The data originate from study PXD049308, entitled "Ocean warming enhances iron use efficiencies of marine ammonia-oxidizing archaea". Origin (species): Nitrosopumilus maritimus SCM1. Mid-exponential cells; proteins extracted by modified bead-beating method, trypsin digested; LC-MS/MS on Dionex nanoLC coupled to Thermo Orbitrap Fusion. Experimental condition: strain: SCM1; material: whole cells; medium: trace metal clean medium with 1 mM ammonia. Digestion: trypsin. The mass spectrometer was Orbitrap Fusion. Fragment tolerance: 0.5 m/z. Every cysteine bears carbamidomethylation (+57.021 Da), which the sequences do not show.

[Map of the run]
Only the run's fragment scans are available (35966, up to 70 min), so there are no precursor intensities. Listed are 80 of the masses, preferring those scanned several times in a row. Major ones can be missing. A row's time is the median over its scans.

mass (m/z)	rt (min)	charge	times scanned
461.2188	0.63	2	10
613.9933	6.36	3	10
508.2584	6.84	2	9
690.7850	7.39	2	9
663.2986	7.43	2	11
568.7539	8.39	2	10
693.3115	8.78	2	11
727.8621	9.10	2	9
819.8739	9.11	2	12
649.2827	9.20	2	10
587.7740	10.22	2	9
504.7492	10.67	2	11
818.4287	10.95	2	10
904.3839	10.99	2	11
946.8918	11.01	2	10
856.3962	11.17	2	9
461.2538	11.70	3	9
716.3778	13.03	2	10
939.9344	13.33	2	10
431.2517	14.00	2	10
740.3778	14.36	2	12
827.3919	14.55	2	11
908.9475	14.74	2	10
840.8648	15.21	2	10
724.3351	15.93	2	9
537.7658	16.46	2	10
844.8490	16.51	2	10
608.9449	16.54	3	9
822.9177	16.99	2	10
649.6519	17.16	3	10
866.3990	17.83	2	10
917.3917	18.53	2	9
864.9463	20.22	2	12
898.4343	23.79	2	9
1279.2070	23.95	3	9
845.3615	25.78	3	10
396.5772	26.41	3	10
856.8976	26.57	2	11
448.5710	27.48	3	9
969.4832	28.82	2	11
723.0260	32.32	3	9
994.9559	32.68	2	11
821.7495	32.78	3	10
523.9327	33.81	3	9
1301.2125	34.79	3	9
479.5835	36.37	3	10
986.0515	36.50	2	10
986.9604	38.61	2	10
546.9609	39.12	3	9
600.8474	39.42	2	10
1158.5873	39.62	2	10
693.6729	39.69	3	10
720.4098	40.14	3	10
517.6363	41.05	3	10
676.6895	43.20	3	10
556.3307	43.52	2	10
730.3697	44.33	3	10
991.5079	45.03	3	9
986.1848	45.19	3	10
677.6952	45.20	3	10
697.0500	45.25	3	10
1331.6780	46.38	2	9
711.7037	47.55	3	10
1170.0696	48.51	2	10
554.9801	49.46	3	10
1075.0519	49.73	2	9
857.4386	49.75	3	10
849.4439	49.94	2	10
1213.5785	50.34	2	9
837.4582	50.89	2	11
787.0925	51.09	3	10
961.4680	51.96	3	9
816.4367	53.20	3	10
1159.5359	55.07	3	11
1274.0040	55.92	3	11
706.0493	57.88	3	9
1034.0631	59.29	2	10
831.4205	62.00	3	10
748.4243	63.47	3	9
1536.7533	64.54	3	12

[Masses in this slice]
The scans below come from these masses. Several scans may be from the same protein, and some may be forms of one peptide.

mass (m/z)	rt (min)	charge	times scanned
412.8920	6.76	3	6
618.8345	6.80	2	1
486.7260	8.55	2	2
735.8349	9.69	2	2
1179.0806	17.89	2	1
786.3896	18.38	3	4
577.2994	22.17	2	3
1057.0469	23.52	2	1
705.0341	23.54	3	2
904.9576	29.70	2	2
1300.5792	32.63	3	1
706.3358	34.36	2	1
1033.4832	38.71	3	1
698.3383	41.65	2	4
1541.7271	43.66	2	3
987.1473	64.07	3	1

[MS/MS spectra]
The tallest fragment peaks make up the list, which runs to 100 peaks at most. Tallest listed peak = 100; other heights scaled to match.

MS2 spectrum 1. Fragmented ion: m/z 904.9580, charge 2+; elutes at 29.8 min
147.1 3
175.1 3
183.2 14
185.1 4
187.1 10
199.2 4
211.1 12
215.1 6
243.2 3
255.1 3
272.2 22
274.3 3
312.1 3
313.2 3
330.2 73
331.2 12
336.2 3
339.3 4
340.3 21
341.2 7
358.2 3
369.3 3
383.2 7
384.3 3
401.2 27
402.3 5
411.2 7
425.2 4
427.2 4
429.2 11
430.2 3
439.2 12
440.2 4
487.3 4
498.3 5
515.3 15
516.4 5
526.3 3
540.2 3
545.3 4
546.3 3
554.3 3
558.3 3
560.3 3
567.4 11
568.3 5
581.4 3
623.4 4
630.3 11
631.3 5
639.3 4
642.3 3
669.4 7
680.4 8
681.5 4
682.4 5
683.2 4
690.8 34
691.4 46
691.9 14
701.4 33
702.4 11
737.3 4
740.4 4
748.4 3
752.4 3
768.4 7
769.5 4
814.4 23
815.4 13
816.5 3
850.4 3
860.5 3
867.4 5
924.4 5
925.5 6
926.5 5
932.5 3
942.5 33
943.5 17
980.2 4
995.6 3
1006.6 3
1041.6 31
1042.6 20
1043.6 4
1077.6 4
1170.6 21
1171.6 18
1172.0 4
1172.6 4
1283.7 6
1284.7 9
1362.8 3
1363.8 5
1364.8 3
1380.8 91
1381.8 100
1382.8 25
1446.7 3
Matched peaks: 175.1 (y1); 187.1 (a2); 215.1 (b2); 255.1 (y2-NH3); 272.2 (y2); 312.1 (b3-H2O); 330.2 (b3); 383.2 (y3-H2O); 401.2 (y3); 402.3 (y3 M+1); 411.2 (b4-H2O); 429.2 (b4); 430.2 (b4 M+1); 515.3 (y4); 516.4 (y4 M+1); 526.3 (b5); 630.3 (y5); 631.3 (y5 M+1); 639.3 (b6); 690.8 (y12++); 701.4 (y6); 702.4 (y6 M+1); 768.4 (b7); 769.5 (b7 M+1); 814.4 (y7); 815.4 (y7 M+1); 867.4 (b8); 924.4 (y8-H2O); 925.5 (y8-NH3); 942.5 (y8); 943.5 (y8 M+1); 995.6 (b9); 1041.6 (y9); 1042.6 (y9 M+1); 1170.6 (y10); 1171.6 (y10 M+1); 1283.7 (y11); 1362.8 (y12-H2O); 1363.8 (y12-NH3); 1364.8 (y12-NH3 M+1); 1380.8 (y12)
First choice: VDDVPLEVQIADNEPR, probability 99%

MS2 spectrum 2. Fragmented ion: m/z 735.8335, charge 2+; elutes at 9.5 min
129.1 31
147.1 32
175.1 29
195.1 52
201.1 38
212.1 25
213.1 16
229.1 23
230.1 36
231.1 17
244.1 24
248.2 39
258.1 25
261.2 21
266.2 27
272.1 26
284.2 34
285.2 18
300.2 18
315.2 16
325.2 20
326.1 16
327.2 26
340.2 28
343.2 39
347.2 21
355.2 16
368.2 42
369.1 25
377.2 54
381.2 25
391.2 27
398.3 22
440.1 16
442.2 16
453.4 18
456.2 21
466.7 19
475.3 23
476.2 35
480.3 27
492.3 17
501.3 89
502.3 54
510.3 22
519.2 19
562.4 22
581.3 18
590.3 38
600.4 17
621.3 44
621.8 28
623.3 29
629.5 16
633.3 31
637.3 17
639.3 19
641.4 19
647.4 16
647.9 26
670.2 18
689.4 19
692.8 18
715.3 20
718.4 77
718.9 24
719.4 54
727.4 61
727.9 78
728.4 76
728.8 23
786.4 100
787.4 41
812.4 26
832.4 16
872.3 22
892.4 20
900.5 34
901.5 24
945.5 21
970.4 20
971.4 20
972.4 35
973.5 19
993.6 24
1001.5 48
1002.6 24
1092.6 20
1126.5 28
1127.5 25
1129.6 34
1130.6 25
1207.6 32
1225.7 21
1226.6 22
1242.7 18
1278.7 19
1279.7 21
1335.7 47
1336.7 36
Matched peaks: 129.1 (y1-H2O); 147.1 (y1); 340.2 (a3); 368.2 (b3); 501.3 (y4); 600.4 (y5); 715.3 (y6); 970.4 (b8); 972.4 (y8); 973.5 (y8 M+1)
First choice: MVHMEQDVPPCK, probability 90%

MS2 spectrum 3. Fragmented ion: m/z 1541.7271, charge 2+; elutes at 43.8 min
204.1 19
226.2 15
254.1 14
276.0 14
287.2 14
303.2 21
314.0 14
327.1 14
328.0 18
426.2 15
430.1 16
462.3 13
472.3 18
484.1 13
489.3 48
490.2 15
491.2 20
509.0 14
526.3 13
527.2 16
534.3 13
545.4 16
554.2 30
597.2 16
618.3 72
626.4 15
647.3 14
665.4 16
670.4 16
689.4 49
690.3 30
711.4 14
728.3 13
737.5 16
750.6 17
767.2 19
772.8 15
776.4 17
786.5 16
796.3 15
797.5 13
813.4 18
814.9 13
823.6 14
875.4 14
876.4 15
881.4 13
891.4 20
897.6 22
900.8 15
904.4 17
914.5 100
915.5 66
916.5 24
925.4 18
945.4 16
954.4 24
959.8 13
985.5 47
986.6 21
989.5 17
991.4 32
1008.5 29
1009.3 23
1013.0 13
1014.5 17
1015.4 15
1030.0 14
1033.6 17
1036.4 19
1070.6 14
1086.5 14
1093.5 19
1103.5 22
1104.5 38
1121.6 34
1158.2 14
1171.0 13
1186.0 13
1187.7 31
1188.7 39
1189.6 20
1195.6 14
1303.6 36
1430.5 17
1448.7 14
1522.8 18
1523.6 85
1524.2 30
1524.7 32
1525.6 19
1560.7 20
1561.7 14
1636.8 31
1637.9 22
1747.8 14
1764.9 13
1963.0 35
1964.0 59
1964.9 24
Matched peaks: 204.1 (y2); 287.2 (b3); 303.2 (y3); 327.1 (b4-NH3); 472.3 (y5-NH3); 489.3 (y5); 490.2 (y5 M+1); 526.3 (b6-H2O); 527.2 (b6-NH3); 618.3 (y6); 647.3 (a7); 689.4 (y7); 728.3 (b8-H2O); 875.4 (b9-H2O); 876.4 (b9-NH3); 914.5 (y9); 915.5 (y9 M+1); 985.5 (y10); 986.6 (y10 M+1); 991.4 (b10-NH3); 1008.5 (b10); 1093.5 (a11); 1103.5 (b11-H2O); 1104.5 (b11-NH3); 1121.6 (b11); 1187.7 (y12); 1448.7 (y14-NH3); 1522.8 (y15); 1560.7 (b15); 1561.7 (b15 M+1)
First choice: GQTGLSMAFDLPTQIGYDSDAPQAEGEVGK, probability 90%

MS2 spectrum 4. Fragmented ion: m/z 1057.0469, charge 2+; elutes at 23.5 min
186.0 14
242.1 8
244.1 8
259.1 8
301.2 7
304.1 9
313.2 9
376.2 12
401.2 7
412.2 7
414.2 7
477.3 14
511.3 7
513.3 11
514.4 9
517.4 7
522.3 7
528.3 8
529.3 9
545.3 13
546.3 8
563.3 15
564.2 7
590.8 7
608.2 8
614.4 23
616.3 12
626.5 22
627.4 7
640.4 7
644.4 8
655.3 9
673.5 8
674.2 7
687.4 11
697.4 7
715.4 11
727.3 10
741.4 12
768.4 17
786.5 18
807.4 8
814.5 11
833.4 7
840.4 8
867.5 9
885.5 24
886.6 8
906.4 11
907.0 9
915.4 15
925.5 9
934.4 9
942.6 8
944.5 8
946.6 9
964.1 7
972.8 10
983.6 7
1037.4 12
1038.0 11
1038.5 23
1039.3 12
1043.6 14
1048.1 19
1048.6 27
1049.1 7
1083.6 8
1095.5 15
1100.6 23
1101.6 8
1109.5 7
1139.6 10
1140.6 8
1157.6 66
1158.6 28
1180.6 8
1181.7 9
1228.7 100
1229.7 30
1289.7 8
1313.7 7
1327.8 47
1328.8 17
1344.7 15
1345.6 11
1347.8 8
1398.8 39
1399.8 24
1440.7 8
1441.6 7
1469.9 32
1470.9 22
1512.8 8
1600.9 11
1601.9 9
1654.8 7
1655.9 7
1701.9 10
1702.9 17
Matched peaks: 376.2 (y3); 412.2 (b4); 477.3 (y4); 513.3 (b5); 614.4 (y5); 616.3 (a6); 626.5 (b6-H2O); 644.4 (b6); 687.4 (a7); 697.4 (b7-H2O); 715.4 (b7); 727.3 (y6); 768.4 (b8-H2O); 786.5 (b8); 814.5 (y7); 867.5 (b9-H2O); 885.5 (b9); 886.6 (b9 M+1); 925.5 (y8-NH3); 942.6 (y8); 1043.6 (y9); 1048.1 (parent-H2O++); 1083.6 (y10-NH3); 1100.6 (y10); 1101.6 (y10 M+1); 1139.6 (y11-H2O); 1157.6 (y11); 1158.6 (y11 M+1); 1228.7 (y12); 1229.7 (y12 M+1); 1327.8 (y13); 1328.8 (y13 M+1); 1398.8 (y14); 1399.8 (y14 M+1); 1469.9 (y15); 1470.9 (y15 M+1); 1600.9 (y16); 1601.9 (y16 M+1); 1701.9 (y17)
First choice: VAIQTMAAVAGGTQSLHTNSR, probability 99%

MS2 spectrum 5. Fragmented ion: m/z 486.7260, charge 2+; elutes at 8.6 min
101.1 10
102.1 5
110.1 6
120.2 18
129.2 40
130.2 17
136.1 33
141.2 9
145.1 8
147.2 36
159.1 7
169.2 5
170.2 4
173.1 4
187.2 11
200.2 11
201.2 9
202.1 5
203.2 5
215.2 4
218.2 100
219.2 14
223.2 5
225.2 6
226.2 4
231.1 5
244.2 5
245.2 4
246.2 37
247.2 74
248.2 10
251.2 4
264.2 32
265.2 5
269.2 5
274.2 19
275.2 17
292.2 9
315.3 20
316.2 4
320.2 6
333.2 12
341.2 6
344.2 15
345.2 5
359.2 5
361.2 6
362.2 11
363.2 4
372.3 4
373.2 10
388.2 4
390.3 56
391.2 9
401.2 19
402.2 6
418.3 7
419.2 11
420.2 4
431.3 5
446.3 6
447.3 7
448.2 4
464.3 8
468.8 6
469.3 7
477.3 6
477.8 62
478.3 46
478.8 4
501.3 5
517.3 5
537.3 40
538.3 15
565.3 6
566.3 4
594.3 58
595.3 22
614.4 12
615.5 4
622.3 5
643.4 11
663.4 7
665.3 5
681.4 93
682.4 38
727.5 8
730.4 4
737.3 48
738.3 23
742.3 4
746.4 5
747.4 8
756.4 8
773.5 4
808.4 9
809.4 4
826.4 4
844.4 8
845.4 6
Matched peaks: 101.1 (a1); 120.2 (Imm-F); 129.2 (y1-H2O); 136.1 (Imm-Y); 147.2 (y1); 200.2 (y2-H2O); 218.2 (y2); 264.2 (a2); 274.2 (b2-H2O); 292.2 (b2); 315.3 (y3-H2O); 333.2 (y3); 361.2 (b3-H2O); 362.2 (b3-NH3); 363.2 (b3-NH3 M+1); 372.3 (y4-H2O); 373.2 (y4-NH3); 390.3 (y4); 391.2 (y4 M+1); 418.3 (b4-H2O); 419.2 (b4-NH3); 420.2 (b4-NH3 M+1); 477.8 (parent-H2O++); 537.3 (y5); 538.3 (y5 M+1); 565.3 (b5-H2O); 594.3 (y6); 595.3 (y6 M+1); 622.3 (b6-H2O); 663.4 (y7-H2O); 681.4 (y7); 682.4 (y7 M+1); 737.3 (b7-H2O); 808.4 (b8-H2O); 844.4 (y8)
First choice: QYSGFGDAK, probability 99%

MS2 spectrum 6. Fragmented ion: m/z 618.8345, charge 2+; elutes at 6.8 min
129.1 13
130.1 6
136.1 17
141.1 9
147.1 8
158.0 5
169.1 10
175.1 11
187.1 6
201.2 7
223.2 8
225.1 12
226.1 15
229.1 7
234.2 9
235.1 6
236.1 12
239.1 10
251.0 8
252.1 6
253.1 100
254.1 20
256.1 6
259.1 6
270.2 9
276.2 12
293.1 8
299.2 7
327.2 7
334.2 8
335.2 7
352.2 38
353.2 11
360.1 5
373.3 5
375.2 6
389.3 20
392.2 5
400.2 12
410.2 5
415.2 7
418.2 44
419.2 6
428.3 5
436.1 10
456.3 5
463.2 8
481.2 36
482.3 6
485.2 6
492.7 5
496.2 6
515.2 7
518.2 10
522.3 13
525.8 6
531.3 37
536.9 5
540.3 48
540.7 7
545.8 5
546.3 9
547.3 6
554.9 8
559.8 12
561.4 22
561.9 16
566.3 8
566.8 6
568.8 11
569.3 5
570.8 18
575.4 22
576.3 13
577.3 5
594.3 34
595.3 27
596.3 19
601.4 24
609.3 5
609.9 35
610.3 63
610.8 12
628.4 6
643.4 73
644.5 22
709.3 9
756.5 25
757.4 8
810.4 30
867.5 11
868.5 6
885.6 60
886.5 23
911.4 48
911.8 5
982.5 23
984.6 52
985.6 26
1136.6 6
Matched peaks: 129.1 (y1-H2O); 147.1 (y1); 225.1 (a2); 234.2 (y2); 253.1 (b2); 334.2 (b3-H2O); 352.2 (b3); 353.2 (b3 M+1); 400.2 (y4-H2O); 418.2 (y4); 419.2 (y4 M+1); 463.2 (b4-H2O); 481.2 (b4); 482.3 (b4 M+1); 546.3 (y5); 561.4 (y10++); 566.3 (a5); 594.3 (b5); 609.9 (parent-H2O++); 643.4 (y6); 644.5 (y6 M+1); 756.5 (y7); 757.4 (y7 M+1); 867.5 (y8-H2O); 885.6 (y8); 886.5 (y8 M+1); 984.6 (y9); 985.6 (y9 M+1)
First choice: DHVEIPKPSSK, probability 99%

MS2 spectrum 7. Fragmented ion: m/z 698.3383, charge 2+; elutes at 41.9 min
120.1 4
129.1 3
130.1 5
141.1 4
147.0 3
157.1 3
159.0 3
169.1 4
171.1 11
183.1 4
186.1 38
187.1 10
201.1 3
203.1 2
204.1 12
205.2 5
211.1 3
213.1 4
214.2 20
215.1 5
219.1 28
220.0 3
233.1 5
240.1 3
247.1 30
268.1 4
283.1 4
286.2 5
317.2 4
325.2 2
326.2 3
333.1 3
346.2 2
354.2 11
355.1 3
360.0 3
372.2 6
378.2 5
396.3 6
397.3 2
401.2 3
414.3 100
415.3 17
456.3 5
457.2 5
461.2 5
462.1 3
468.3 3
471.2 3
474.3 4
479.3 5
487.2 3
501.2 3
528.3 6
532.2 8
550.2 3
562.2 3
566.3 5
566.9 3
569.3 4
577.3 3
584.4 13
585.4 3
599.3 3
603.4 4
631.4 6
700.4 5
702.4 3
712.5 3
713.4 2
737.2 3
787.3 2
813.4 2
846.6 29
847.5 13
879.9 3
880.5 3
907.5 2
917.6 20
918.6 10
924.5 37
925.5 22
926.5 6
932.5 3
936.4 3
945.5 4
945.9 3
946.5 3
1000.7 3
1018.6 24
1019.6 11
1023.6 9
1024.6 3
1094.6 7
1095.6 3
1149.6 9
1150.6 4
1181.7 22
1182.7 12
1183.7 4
Matched peaks: 120.1 (Imm-F); 129.1 (y1-H2O); 130.1 (y1-NH3); 186.1 (y2-H2O); 204.1 (y2); 219.1 (a2); 247.1 (b2); 317.2 (y3); 378.2 (b3); 396.3 (y4-H2O); 414.3 (y4); 415.3 (y4 M+1); 461.2 (b4-H2O); 479.3 (b4); 532.2 (b5-H2O); 550.2 (b5); 584.4 (y6); 585.4 (y6 M+1); 846.6 (y8); 847.5 (y8 M+1); 917.6 (y9); 918.6 (y9 M+1); 1000.7 (y10-H2O); 1018.6 (y10); 1019.6 (y10 M+1); 1149.6 (y11); 1150.6 (y11 M+1)
First choice: DMMTAFDGIPLGK, probability 99%

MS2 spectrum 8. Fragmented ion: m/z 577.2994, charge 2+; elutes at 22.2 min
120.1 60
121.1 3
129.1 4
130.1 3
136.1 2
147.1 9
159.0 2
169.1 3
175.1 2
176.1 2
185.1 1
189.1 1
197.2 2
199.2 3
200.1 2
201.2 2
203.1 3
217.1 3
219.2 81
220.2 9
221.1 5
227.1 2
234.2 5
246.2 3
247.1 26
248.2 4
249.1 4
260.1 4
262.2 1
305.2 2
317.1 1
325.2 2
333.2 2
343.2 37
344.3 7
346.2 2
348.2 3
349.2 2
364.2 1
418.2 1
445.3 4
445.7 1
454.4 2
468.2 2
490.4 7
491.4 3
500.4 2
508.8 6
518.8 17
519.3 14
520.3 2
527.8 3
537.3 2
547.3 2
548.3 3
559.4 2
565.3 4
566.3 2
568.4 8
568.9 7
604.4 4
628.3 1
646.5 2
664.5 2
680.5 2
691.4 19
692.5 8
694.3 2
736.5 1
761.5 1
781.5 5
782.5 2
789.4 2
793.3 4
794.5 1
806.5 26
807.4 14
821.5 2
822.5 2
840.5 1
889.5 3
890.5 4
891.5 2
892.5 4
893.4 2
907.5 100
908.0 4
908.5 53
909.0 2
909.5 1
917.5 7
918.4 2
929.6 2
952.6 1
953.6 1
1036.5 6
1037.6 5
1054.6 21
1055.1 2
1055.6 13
Matched peaks: 120.1 (Imm-F); 129.1 (y1-H2O); 147.1 (y1); 219.2 (a2); 246.2 (y2); 247.1 (b2); 343.2 (y3); 348.2 (b3); 445.3 (b4-H2O); 490.4 (y4); 518.8 (y9-H2O++); 527.8 (y9++); 568.4 (parent-H2O++); 604.4 (y5); 691.4 (y6); 692.5 (y6 M+1); 793.3 (b7-H2O); 806.5 (y7); 807.4 (y7 M+1); 889.5 (y8-H2O); 907.5 (y8); 1036.5 (y9-H2O); 1054.6 (y9)
First choice: VFTDSNFPVK, probability 99%

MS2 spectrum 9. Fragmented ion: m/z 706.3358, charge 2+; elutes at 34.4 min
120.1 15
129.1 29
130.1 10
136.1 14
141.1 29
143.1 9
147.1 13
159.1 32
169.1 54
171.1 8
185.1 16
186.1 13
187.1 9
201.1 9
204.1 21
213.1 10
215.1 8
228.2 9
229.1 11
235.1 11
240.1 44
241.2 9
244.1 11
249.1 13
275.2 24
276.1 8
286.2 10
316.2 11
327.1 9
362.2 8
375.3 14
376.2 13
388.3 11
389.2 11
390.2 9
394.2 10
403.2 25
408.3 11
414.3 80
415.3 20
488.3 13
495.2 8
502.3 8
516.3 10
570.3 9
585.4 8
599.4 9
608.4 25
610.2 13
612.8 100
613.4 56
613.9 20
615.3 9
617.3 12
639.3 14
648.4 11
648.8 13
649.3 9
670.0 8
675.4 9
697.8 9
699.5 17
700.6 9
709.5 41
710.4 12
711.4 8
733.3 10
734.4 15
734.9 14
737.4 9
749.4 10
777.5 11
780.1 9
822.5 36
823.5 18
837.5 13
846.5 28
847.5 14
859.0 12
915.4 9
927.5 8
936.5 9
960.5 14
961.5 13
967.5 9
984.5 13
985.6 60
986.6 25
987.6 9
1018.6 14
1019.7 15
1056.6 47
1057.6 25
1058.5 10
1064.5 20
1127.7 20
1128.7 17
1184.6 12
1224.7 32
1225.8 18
Relative to scan 7, the neutral mass is about 15.99 Da heavier. The peaks in common include that scan's y2, y4, y8 and y10. Moved by the same mass: that scan's b3 to 394.2, b4 to 495.2.
Matched peaks: 120.1 (Imm-F); 129.1 (y1-H2O); 147.1 (y1); 204.1 (y2); 229.1 (b2-H2O); 394.2 (b3); 414.3 (y4); 415.3 (y4 M+1); 495.2 (b4); 699.5 (y7); 700.6 (y7 M+1); 846.5 (y8); 847.5 (y8 M+1); 1018.6 (y10)
First choice: DMM(ox)TAFDGIPLGK, probability 85%; alternatively another sequence or form, probability 15%

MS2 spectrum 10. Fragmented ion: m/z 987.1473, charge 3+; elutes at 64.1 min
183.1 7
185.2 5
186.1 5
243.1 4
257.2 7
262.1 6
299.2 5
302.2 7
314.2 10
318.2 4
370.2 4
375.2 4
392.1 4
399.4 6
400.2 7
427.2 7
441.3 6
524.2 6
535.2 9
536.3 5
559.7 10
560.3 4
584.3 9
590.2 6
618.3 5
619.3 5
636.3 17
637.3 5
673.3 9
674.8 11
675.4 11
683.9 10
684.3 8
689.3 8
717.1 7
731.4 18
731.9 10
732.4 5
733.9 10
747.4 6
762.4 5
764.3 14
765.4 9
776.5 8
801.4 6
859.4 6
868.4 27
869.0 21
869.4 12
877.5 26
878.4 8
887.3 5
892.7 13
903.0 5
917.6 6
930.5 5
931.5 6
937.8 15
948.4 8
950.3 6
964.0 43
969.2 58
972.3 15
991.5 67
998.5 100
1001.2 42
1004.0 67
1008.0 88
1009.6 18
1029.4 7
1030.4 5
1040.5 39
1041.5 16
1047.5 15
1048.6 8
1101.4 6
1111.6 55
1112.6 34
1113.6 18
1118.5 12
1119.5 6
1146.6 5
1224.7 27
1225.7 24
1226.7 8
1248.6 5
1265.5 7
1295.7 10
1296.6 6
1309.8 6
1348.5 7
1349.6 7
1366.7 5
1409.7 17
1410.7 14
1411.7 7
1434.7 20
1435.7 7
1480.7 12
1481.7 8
Matched peaks: 183.1 (b2-H2O); 262.1 (y2); 375.2 (y3); 400.2 (b4-H2O); 535.2 (y4); 559.7 (b11++); 590.2 (b6); 618.3 (y5-H2O); 636.3 (y5); 637.3 (y5 M+1); 673.3 (b7-H2O); 674.8 (b13-H2O++); 683.9 (b13++); 731.4 (b14-H2O++); 747.4 (y6-NH3); 764.3 (y6); 801.4 (b8-H2O); 868.4 (b17++); 877.5 (y7); 878.4 (y7 M+1); 930.5 (b9-H2O); 948.4 (b9); 1029.4 (b10-H2O); 1040.5 (y8); 1041.5 (y8 M+1); 1047.5 (b10); 1048.6 (b10 M+1); 1111.6 (y9); 1112.6 (y9 M+1); 1118.5 (b11); 1119.5 (b11 M+1); 1224.7 (y10); 1225.7 (y10 M+1); 1248.6 (b12-NH3); 1265.5 (b12); 1295.7 (y11); 1296.6 (y11 M+1); 1366.7 (b13); 1409.7 (y12); 1410.7 (y12 M+1); 1480.7 (y13); 1481.7 (y13 M+1)
First choice: EAGCTATQEVAFTLANAIAYIQTCLDK, probability 99%

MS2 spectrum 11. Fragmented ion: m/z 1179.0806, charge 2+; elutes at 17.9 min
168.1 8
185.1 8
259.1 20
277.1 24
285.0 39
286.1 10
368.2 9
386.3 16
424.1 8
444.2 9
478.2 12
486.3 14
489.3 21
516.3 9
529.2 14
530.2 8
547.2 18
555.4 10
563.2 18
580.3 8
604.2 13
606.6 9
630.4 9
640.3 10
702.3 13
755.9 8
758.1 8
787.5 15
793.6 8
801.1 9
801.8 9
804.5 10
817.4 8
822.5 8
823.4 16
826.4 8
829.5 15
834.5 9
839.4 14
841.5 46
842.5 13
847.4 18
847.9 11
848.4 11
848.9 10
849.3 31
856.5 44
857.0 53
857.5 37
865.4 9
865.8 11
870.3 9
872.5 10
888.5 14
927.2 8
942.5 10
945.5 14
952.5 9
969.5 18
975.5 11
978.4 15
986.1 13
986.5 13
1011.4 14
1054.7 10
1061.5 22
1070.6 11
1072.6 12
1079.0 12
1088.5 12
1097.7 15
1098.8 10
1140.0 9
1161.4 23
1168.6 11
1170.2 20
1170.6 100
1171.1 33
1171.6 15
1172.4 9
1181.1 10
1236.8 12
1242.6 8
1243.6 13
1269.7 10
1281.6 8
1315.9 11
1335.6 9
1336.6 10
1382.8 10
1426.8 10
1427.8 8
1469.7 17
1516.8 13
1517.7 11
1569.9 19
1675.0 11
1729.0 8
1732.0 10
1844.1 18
Matched peaks: 285.0 (b2); 368.2 (b3-H2O); 386.3 (b3); 486.3 (a4); 702.3 (b6); 823.4 (y7-H2O); 841.5 (y7); 842.5 (y7 M+1); 870.3 (b8-H2O); 888.5 (b8); 952.5 (y8-NH3); 969.5 (y8); 975.5 (b9); 986.5 (y18++); 1070.6 (b10-H2O); 1088.5 (b10); 1097.7 (y9); 1098.8 (y9 M+1); 1168.6 (y10); 1170.2 (parent-H2O++); 1242.6 (b12-H2O); 1243.6 (b12-NH3); 1269.7 (y11); 1382.8 (y12); 1469.7 (y13); 1516.8 (b14); 1517.7 (b14 M+1); 1844.1 (y17)
First choice: FHTQTSGESLTAQQPDNNIIR, probability 99%

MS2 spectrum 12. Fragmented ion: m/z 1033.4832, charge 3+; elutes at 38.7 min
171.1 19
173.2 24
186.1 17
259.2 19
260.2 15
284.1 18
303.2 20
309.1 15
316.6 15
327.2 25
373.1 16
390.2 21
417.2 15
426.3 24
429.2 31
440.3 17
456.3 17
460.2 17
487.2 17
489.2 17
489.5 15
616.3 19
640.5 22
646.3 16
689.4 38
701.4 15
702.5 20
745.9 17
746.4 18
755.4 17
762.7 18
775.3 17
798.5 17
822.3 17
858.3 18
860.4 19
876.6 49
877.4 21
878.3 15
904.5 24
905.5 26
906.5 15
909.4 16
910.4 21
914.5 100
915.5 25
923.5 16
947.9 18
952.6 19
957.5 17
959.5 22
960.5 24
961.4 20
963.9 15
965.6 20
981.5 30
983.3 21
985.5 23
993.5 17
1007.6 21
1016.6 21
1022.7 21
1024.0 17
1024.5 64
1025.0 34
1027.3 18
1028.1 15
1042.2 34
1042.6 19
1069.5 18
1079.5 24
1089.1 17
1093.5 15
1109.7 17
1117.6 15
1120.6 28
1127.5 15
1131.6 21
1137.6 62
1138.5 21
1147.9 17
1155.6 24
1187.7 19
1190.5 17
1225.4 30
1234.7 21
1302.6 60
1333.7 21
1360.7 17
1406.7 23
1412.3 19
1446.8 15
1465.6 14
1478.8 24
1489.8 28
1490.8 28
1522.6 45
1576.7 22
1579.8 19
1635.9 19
Against scan 3, the neutral mass is about 15.99 Da heavier. Recurring here: scan 3's y3, y5, y7, y9, y10, y12 and y15. Shifted by that mass: that scan's b10 to 1024.5, b11 to 1137.6, b15 to 1576.7.
Matched peaks: 186.1 (b2); 259.2 (a3); 303.2 (y3); 327.2 (b4-NH3); 489.2 (y5); 689.4 (y7); 909.4 (b9); 914.5 (y9); 915.5 (y9 M+1); 981.5 (y19++); 985.5 (y10); 1024.5 (b10); 1137.6 (b11); 1138.5 (b11 M+1); 1187.7 (y12); 1234.7 (b12); 1302.6 (y13); 1406.7 (y27++); 1465.6 (y14); 1522.6 (y15); 1576.7 (b15); 1635.9 (y16)
First choice: GQTGLSM(ox)AFDLPTQIGYDSDAPQAEGEVGK, probability 99%

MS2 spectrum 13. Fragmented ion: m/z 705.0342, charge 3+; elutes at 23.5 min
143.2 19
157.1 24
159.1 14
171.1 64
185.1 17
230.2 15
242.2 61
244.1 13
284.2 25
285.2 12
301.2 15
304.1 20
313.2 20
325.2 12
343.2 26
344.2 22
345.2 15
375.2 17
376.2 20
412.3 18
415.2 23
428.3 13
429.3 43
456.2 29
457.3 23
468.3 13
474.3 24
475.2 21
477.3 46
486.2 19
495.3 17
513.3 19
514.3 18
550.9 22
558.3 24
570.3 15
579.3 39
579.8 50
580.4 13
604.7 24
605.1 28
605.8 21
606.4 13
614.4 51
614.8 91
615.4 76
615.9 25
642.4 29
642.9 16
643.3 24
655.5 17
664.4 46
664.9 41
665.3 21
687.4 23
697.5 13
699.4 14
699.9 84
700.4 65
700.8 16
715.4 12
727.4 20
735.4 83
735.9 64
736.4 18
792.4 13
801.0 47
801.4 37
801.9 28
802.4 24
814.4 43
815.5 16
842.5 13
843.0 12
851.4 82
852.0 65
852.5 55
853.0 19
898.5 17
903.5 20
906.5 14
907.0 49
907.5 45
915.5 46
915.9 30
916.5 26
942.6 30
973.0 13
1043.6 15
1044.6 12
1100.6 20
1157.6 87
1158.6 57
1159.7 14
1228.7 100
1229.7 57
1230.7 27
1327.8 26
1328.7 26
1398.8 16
Same neutral mass as scan 4, in a different charge state and at about the same time. Shared peaks include scan 4's y7, y8, y9, y10, y11, y12, y13 and y14.
Matched peaks: 143.2 (a2); 157.1 (y1-H2O); 171.1 (b2); 244.1 (y2-H2O); 284.2 (b3); 376.2 (y3); 412.3 (b4); 477.3 (y4); 495.3 (b5-H2O); 513.3 (b5); 550.9 (y10++); 579.3 (y11++); 614.4 (y5); 614.8 (y12++); 664.4 (y13++); 687.4 (a7); 697.5 (b7-H2O); 699.9 (y14++); 715.4 (b7); 727.4 (y6); 735.4 (y15++); 801.0 (y16++); 814.4 (y7); 815.5 (y7 M+1); 851.4 (y17++); 915.5 (y18++); 942.6 (y8); 1043.6 (y9); 1044.6 (y9 M+1); 1100.6 (y10); 1157.6 (y11); 1158.6 (y11 M+1); 1228.7 (y12); 1229.7 (y12 M+1); 1327.8 (y13); 1328.7 (y13 M+1); 1398.8 (y14)
First choice: VAIQTMAAVAGGTQSLHTNSR, probability 99%

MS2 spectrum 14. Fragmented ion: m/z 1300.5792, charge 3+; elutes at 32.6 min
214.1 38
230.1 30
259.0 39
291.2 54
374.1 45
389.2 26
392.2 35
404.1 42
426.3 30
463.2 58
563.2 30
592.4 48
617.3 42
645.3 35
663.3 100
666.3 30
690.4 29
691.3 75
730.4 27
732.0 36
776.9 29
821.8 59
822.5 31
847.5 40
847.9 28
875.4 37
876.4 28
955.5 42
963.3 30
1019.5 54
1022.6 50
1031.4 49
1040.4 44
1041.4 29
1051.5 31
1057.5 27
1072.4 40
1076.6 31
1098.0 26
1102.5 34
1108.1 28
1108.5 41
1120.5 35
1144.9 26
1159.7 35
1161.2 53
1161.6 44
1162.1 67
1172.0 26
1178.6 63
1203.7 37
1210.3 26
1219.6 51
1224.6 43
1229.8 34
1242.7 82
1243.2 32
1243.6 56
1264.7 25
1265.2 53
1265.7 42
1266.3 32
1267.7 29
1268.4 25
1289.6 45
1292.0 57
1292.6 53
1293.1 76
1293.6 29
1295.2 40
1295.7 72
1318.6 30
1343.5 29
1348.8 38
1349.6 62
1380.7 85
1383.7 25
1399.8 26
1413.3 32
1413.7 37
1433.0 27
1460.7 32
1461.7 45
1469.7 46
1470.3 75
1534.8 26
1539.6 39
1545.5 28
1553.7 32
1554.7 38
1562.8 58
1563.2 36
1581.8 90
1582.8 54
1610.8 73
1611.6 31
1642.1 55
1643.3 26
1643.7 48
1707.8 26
Matched peaks: 214.1 (b2); 291.2 (y3); 374.1 (b3); 389.2 (b6++ or y8++); 392.2 (y4); 463.2 (y5); 592.4 (y6); 617.3 (b5); 663.3 (y7); 690.4 (y14++); 847.5 (y9); 963.3 (b8); 1161.2 (y23++); 1172.0 (b21-H2O++); 1178.6 (y12); 1229.8 (y34+++); 1242.7 (y24++); 1267.7 (y35+++); 1292.0 (y25++); 1348.8 (y26++); 1433.0 (b25-H2O++ or b25-NH3++); 1470.3 (b26++); 1539.6 (y15); 1610.8 (y16); 1642.1 (y31++)
First choice: VNCNECGELQIVYSHASTQVACNSCGNAIAEATGSK, probability 99%

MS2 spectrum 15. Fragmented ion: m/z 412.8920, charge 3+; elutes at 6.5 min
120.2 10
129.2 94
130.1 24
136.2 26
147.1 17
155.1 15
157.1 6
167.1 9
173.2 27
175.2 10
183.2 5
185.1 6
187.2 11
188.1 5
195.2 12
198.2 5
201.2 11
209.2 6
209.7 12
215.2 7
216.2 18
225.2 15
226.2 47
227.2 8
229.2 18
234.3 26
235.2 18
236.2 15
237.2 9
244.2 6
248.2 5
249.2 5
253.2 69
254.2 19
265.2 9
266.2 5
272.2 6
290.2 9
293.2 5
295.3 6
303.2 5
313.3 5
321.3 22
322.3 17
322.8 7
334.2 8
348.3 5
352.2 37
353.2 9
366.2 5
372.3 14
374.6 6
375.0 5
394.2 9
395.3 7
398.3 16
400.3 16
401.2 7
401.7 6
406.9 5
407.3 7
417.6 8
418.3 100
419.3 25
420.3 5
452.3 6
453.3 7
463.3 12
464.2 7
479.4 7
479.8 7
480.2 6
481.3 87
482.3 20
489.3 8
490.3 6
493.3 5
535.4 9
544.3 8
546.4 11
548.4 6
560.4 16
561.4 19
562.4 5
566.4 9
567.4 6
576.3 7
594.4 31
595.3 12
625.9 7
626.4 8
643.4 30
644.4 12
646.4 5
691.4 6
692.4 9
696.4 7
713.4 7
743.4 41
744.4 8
The same neutral mass as scan 6, at another charge and at about the same time. The peaks in common include that scan's b4, b5, y1, y2, y4, y5, y6 and y10++.
Matched peaks: 129.2 (y1-H2O); 147.1 (y1); 216.2 (y2-H2O); 225.2 (a2); 234.3 (y2); 253.2 (b2); 303.2 (y3-H2O); 321.3 (y3); 334.2 (b3-H2O); 352.2 (b3); 353.2 (b3 M+1); 400.3 (y4-H2O); 418.3 (y4); 419.3 (y4 M+1); 463.3 (b4-H2O); 481.3 (b4); 482.3 (b4 M+1); 546.4 (y5); 561.4 (y10++); 576.3 (b5-H2O); 594.4 (b5); 595.3 (b5 M+1); 643.4 (y6); 644.4 (y6 M+1); 691.4 (b6)
First choice: DHVEIPKPSSK, probability 99%

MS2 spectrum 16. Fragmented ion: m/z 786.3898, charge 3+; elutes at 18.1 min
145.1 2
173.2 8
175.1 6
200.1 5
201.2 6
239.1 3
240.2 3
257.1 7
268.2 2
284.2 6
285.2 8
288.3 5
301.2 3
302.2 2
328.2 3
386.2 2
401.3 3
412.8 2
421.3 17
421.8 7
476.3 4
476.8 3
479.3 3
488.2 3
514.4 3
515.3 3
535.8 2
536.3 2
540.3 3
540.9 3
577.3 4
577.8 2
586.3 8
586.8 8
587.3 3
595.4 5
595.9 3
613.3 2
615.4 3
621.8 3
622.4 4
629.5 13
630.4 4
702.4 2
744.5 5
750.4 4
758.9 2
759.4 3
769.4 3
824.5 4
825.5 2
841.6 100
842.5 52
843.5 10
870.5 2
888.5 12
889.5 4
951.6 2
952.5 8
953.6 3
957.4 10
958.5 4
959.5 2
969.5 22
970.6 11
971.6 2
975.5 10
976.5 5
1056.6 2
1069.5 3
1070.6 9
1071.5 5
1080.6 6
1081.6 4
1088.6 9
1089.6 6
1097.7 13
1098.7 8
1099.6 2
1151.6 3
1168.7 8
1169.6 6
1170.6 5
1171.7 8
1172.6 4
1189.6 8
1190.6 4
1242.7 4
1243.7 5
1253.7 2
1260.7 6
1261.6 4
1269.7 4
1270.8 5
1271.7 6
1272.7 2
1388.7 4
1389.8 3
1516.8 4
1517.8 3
The same neutral mass as scan 11, in a different charge state and at about the same time. Recurring here: that scan's b9, b10, b14, y7, y8, y9, y10 and y11.
Matched peaks: 175.1 (y1); 285.2 (b2); 288.3 (y2); 386.2 (b3); 401.3 (y3); 421.3 (y7++); 514.4 (b4); 515.3 (y4); 586.3 (b11-H2O++); 595.4 (b11++); 615.4 (b5); 629.5 (y5); 630.4 (y5 M+1); 702.4 (b6); 744.5 (y6); 758.9 (b14++); 759.4 (b7); 824.5 (y7-NH3); 825.5 (y7-NH3 M+1); 841.6 (y7); 842.5 (y7 M+1); 870.5 (b8-H2O); 888.5 (b8); 889.5 (b8 M+1); 951.6 (y8-H2O); 952.5 (y8-NH3); 953.6 (y8-NH3 M+1); 957.4 (b9-H2O); 969.5 (y8); 970.6 (y8 M+1); 975.5 (b9); 976.5 (b9 M+1); 1070.6 (b10-H2O); 1080.6 (y9-NH3); 1081.6 (y9-NH3 M+1); 1088.6 (b10); 1089.6 (b10 M+1); 1097.7 (y9); 1098.7 (y9 M+1); 1168.7 (y10); 1169.6 (y10 M+1); 1171.7 (b11-H2O); 1189.6 (b11); 1190.6 (b11 M+1); 1242.7 (b12-H2O); 1243.7 (b12-NH3); 1260.7 (b12); 1261.6 (b12 M+1); 1269.7 (y11); 1388.7 (b13); 1389.8 (b13 M+1); 1516.8 (b14); 1517.8 (b14 M+1)
First choice: FHTQTSGESLTAQQPDNNIIR, probability 99%

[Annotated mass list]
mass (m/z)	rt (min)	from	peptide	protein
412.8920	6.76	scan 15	DHVEIPKPSSK	rps27e
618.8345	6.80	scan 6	DHVEIPKPSSK	rps27e
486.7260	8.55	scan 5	QYSGFGDAK	Methylmalonyl-CoA mutase, large subunit (A9A2D9)
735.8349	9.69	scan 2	MVHMEQDVPPCK	DUF192 domain-containing protein (A9A3L4)
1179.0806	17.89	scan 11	FHTQTSGESLTAQQPDNNIIR	Methylmalonyl-CoA mutase, large subunit (A9A2D9)
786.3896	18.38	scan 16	FHTQTSGESLTAQQPDNNIIR	Methylmalonyl-CoA mutase, large subunit (A9A2D9)
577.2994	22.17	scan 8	VFTDSNFPVK	Methylmalonyl-CoA mutase, large subunit (A9A2D9)
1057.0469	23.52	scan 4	VAIQTMAAVAGGTQSLHTNSR	Methylmalonyl-CoA mutase, large subunit (A9A2D9)
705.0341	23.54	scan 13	VAIQTMAAVAGGTQSLHTNSR	Methylmalonyl-CoA mutase, large subunit (A9A2D9)
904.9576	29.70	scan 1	VDDVPLEVQIADNEPR	DUF192 domain-containing protein (A9A3L4)
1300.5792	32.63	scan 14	VNCNECGELQIVYSHASTQVACNSCGNAIAEATGSK	rps27e
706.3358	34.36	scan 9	DMM(ox)TAFDGIPLGK	Methylmalonyl-CoA mutase, large subunit (A9A2D9)
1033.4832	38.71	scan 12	GQTGLSM(ox)AFDLPTQIGYDSDAPQAEGEVGK	Methylmalonyl-CoA mutase, large subunit (A9A2D9)
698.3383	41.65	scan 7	DMMTAFDGIPLGK	Methylmalonyl-CoA mutase, large subunit (A9A2D9)
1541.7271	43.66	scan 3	GQTGLSMAFDLPTQIGYDSDAPQAEGEVGK	Methylmalonyl-CoA mutase, large subunit (A9A2D9)
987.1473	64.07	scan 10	EAGCTATQEVAFTLANAIAYIQTCLDK	Methylmalonyl-CoA mutase, large subunit (A9A2D9)

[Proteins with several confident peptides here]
- Scans 1 and 2: 2 peptides of DUF192 domain-containing protein (Nmar_1050, A9A3L4). These scans cover residues 44-59 and 108-119 of its 163 residues.
- Scans 3, 4, 5, 7, 8, 9, 10, 11, 12, 13 and 16: 7 peptides of Methylmalonyl-CoA mutase, large subunit (Nmar_0954, A9A2D9). These scans cover residues 15-24, 62-70, 83-112, 122-134, 221-247 and 302-343 of its 532 residues.
- Scans 6, 14 and 15: 2 peptides of Small ribosomal subunit protein eS27 (rps27e, A9A5Z8). These scans cover residues 4-14 and 18-53 of its 65 residues.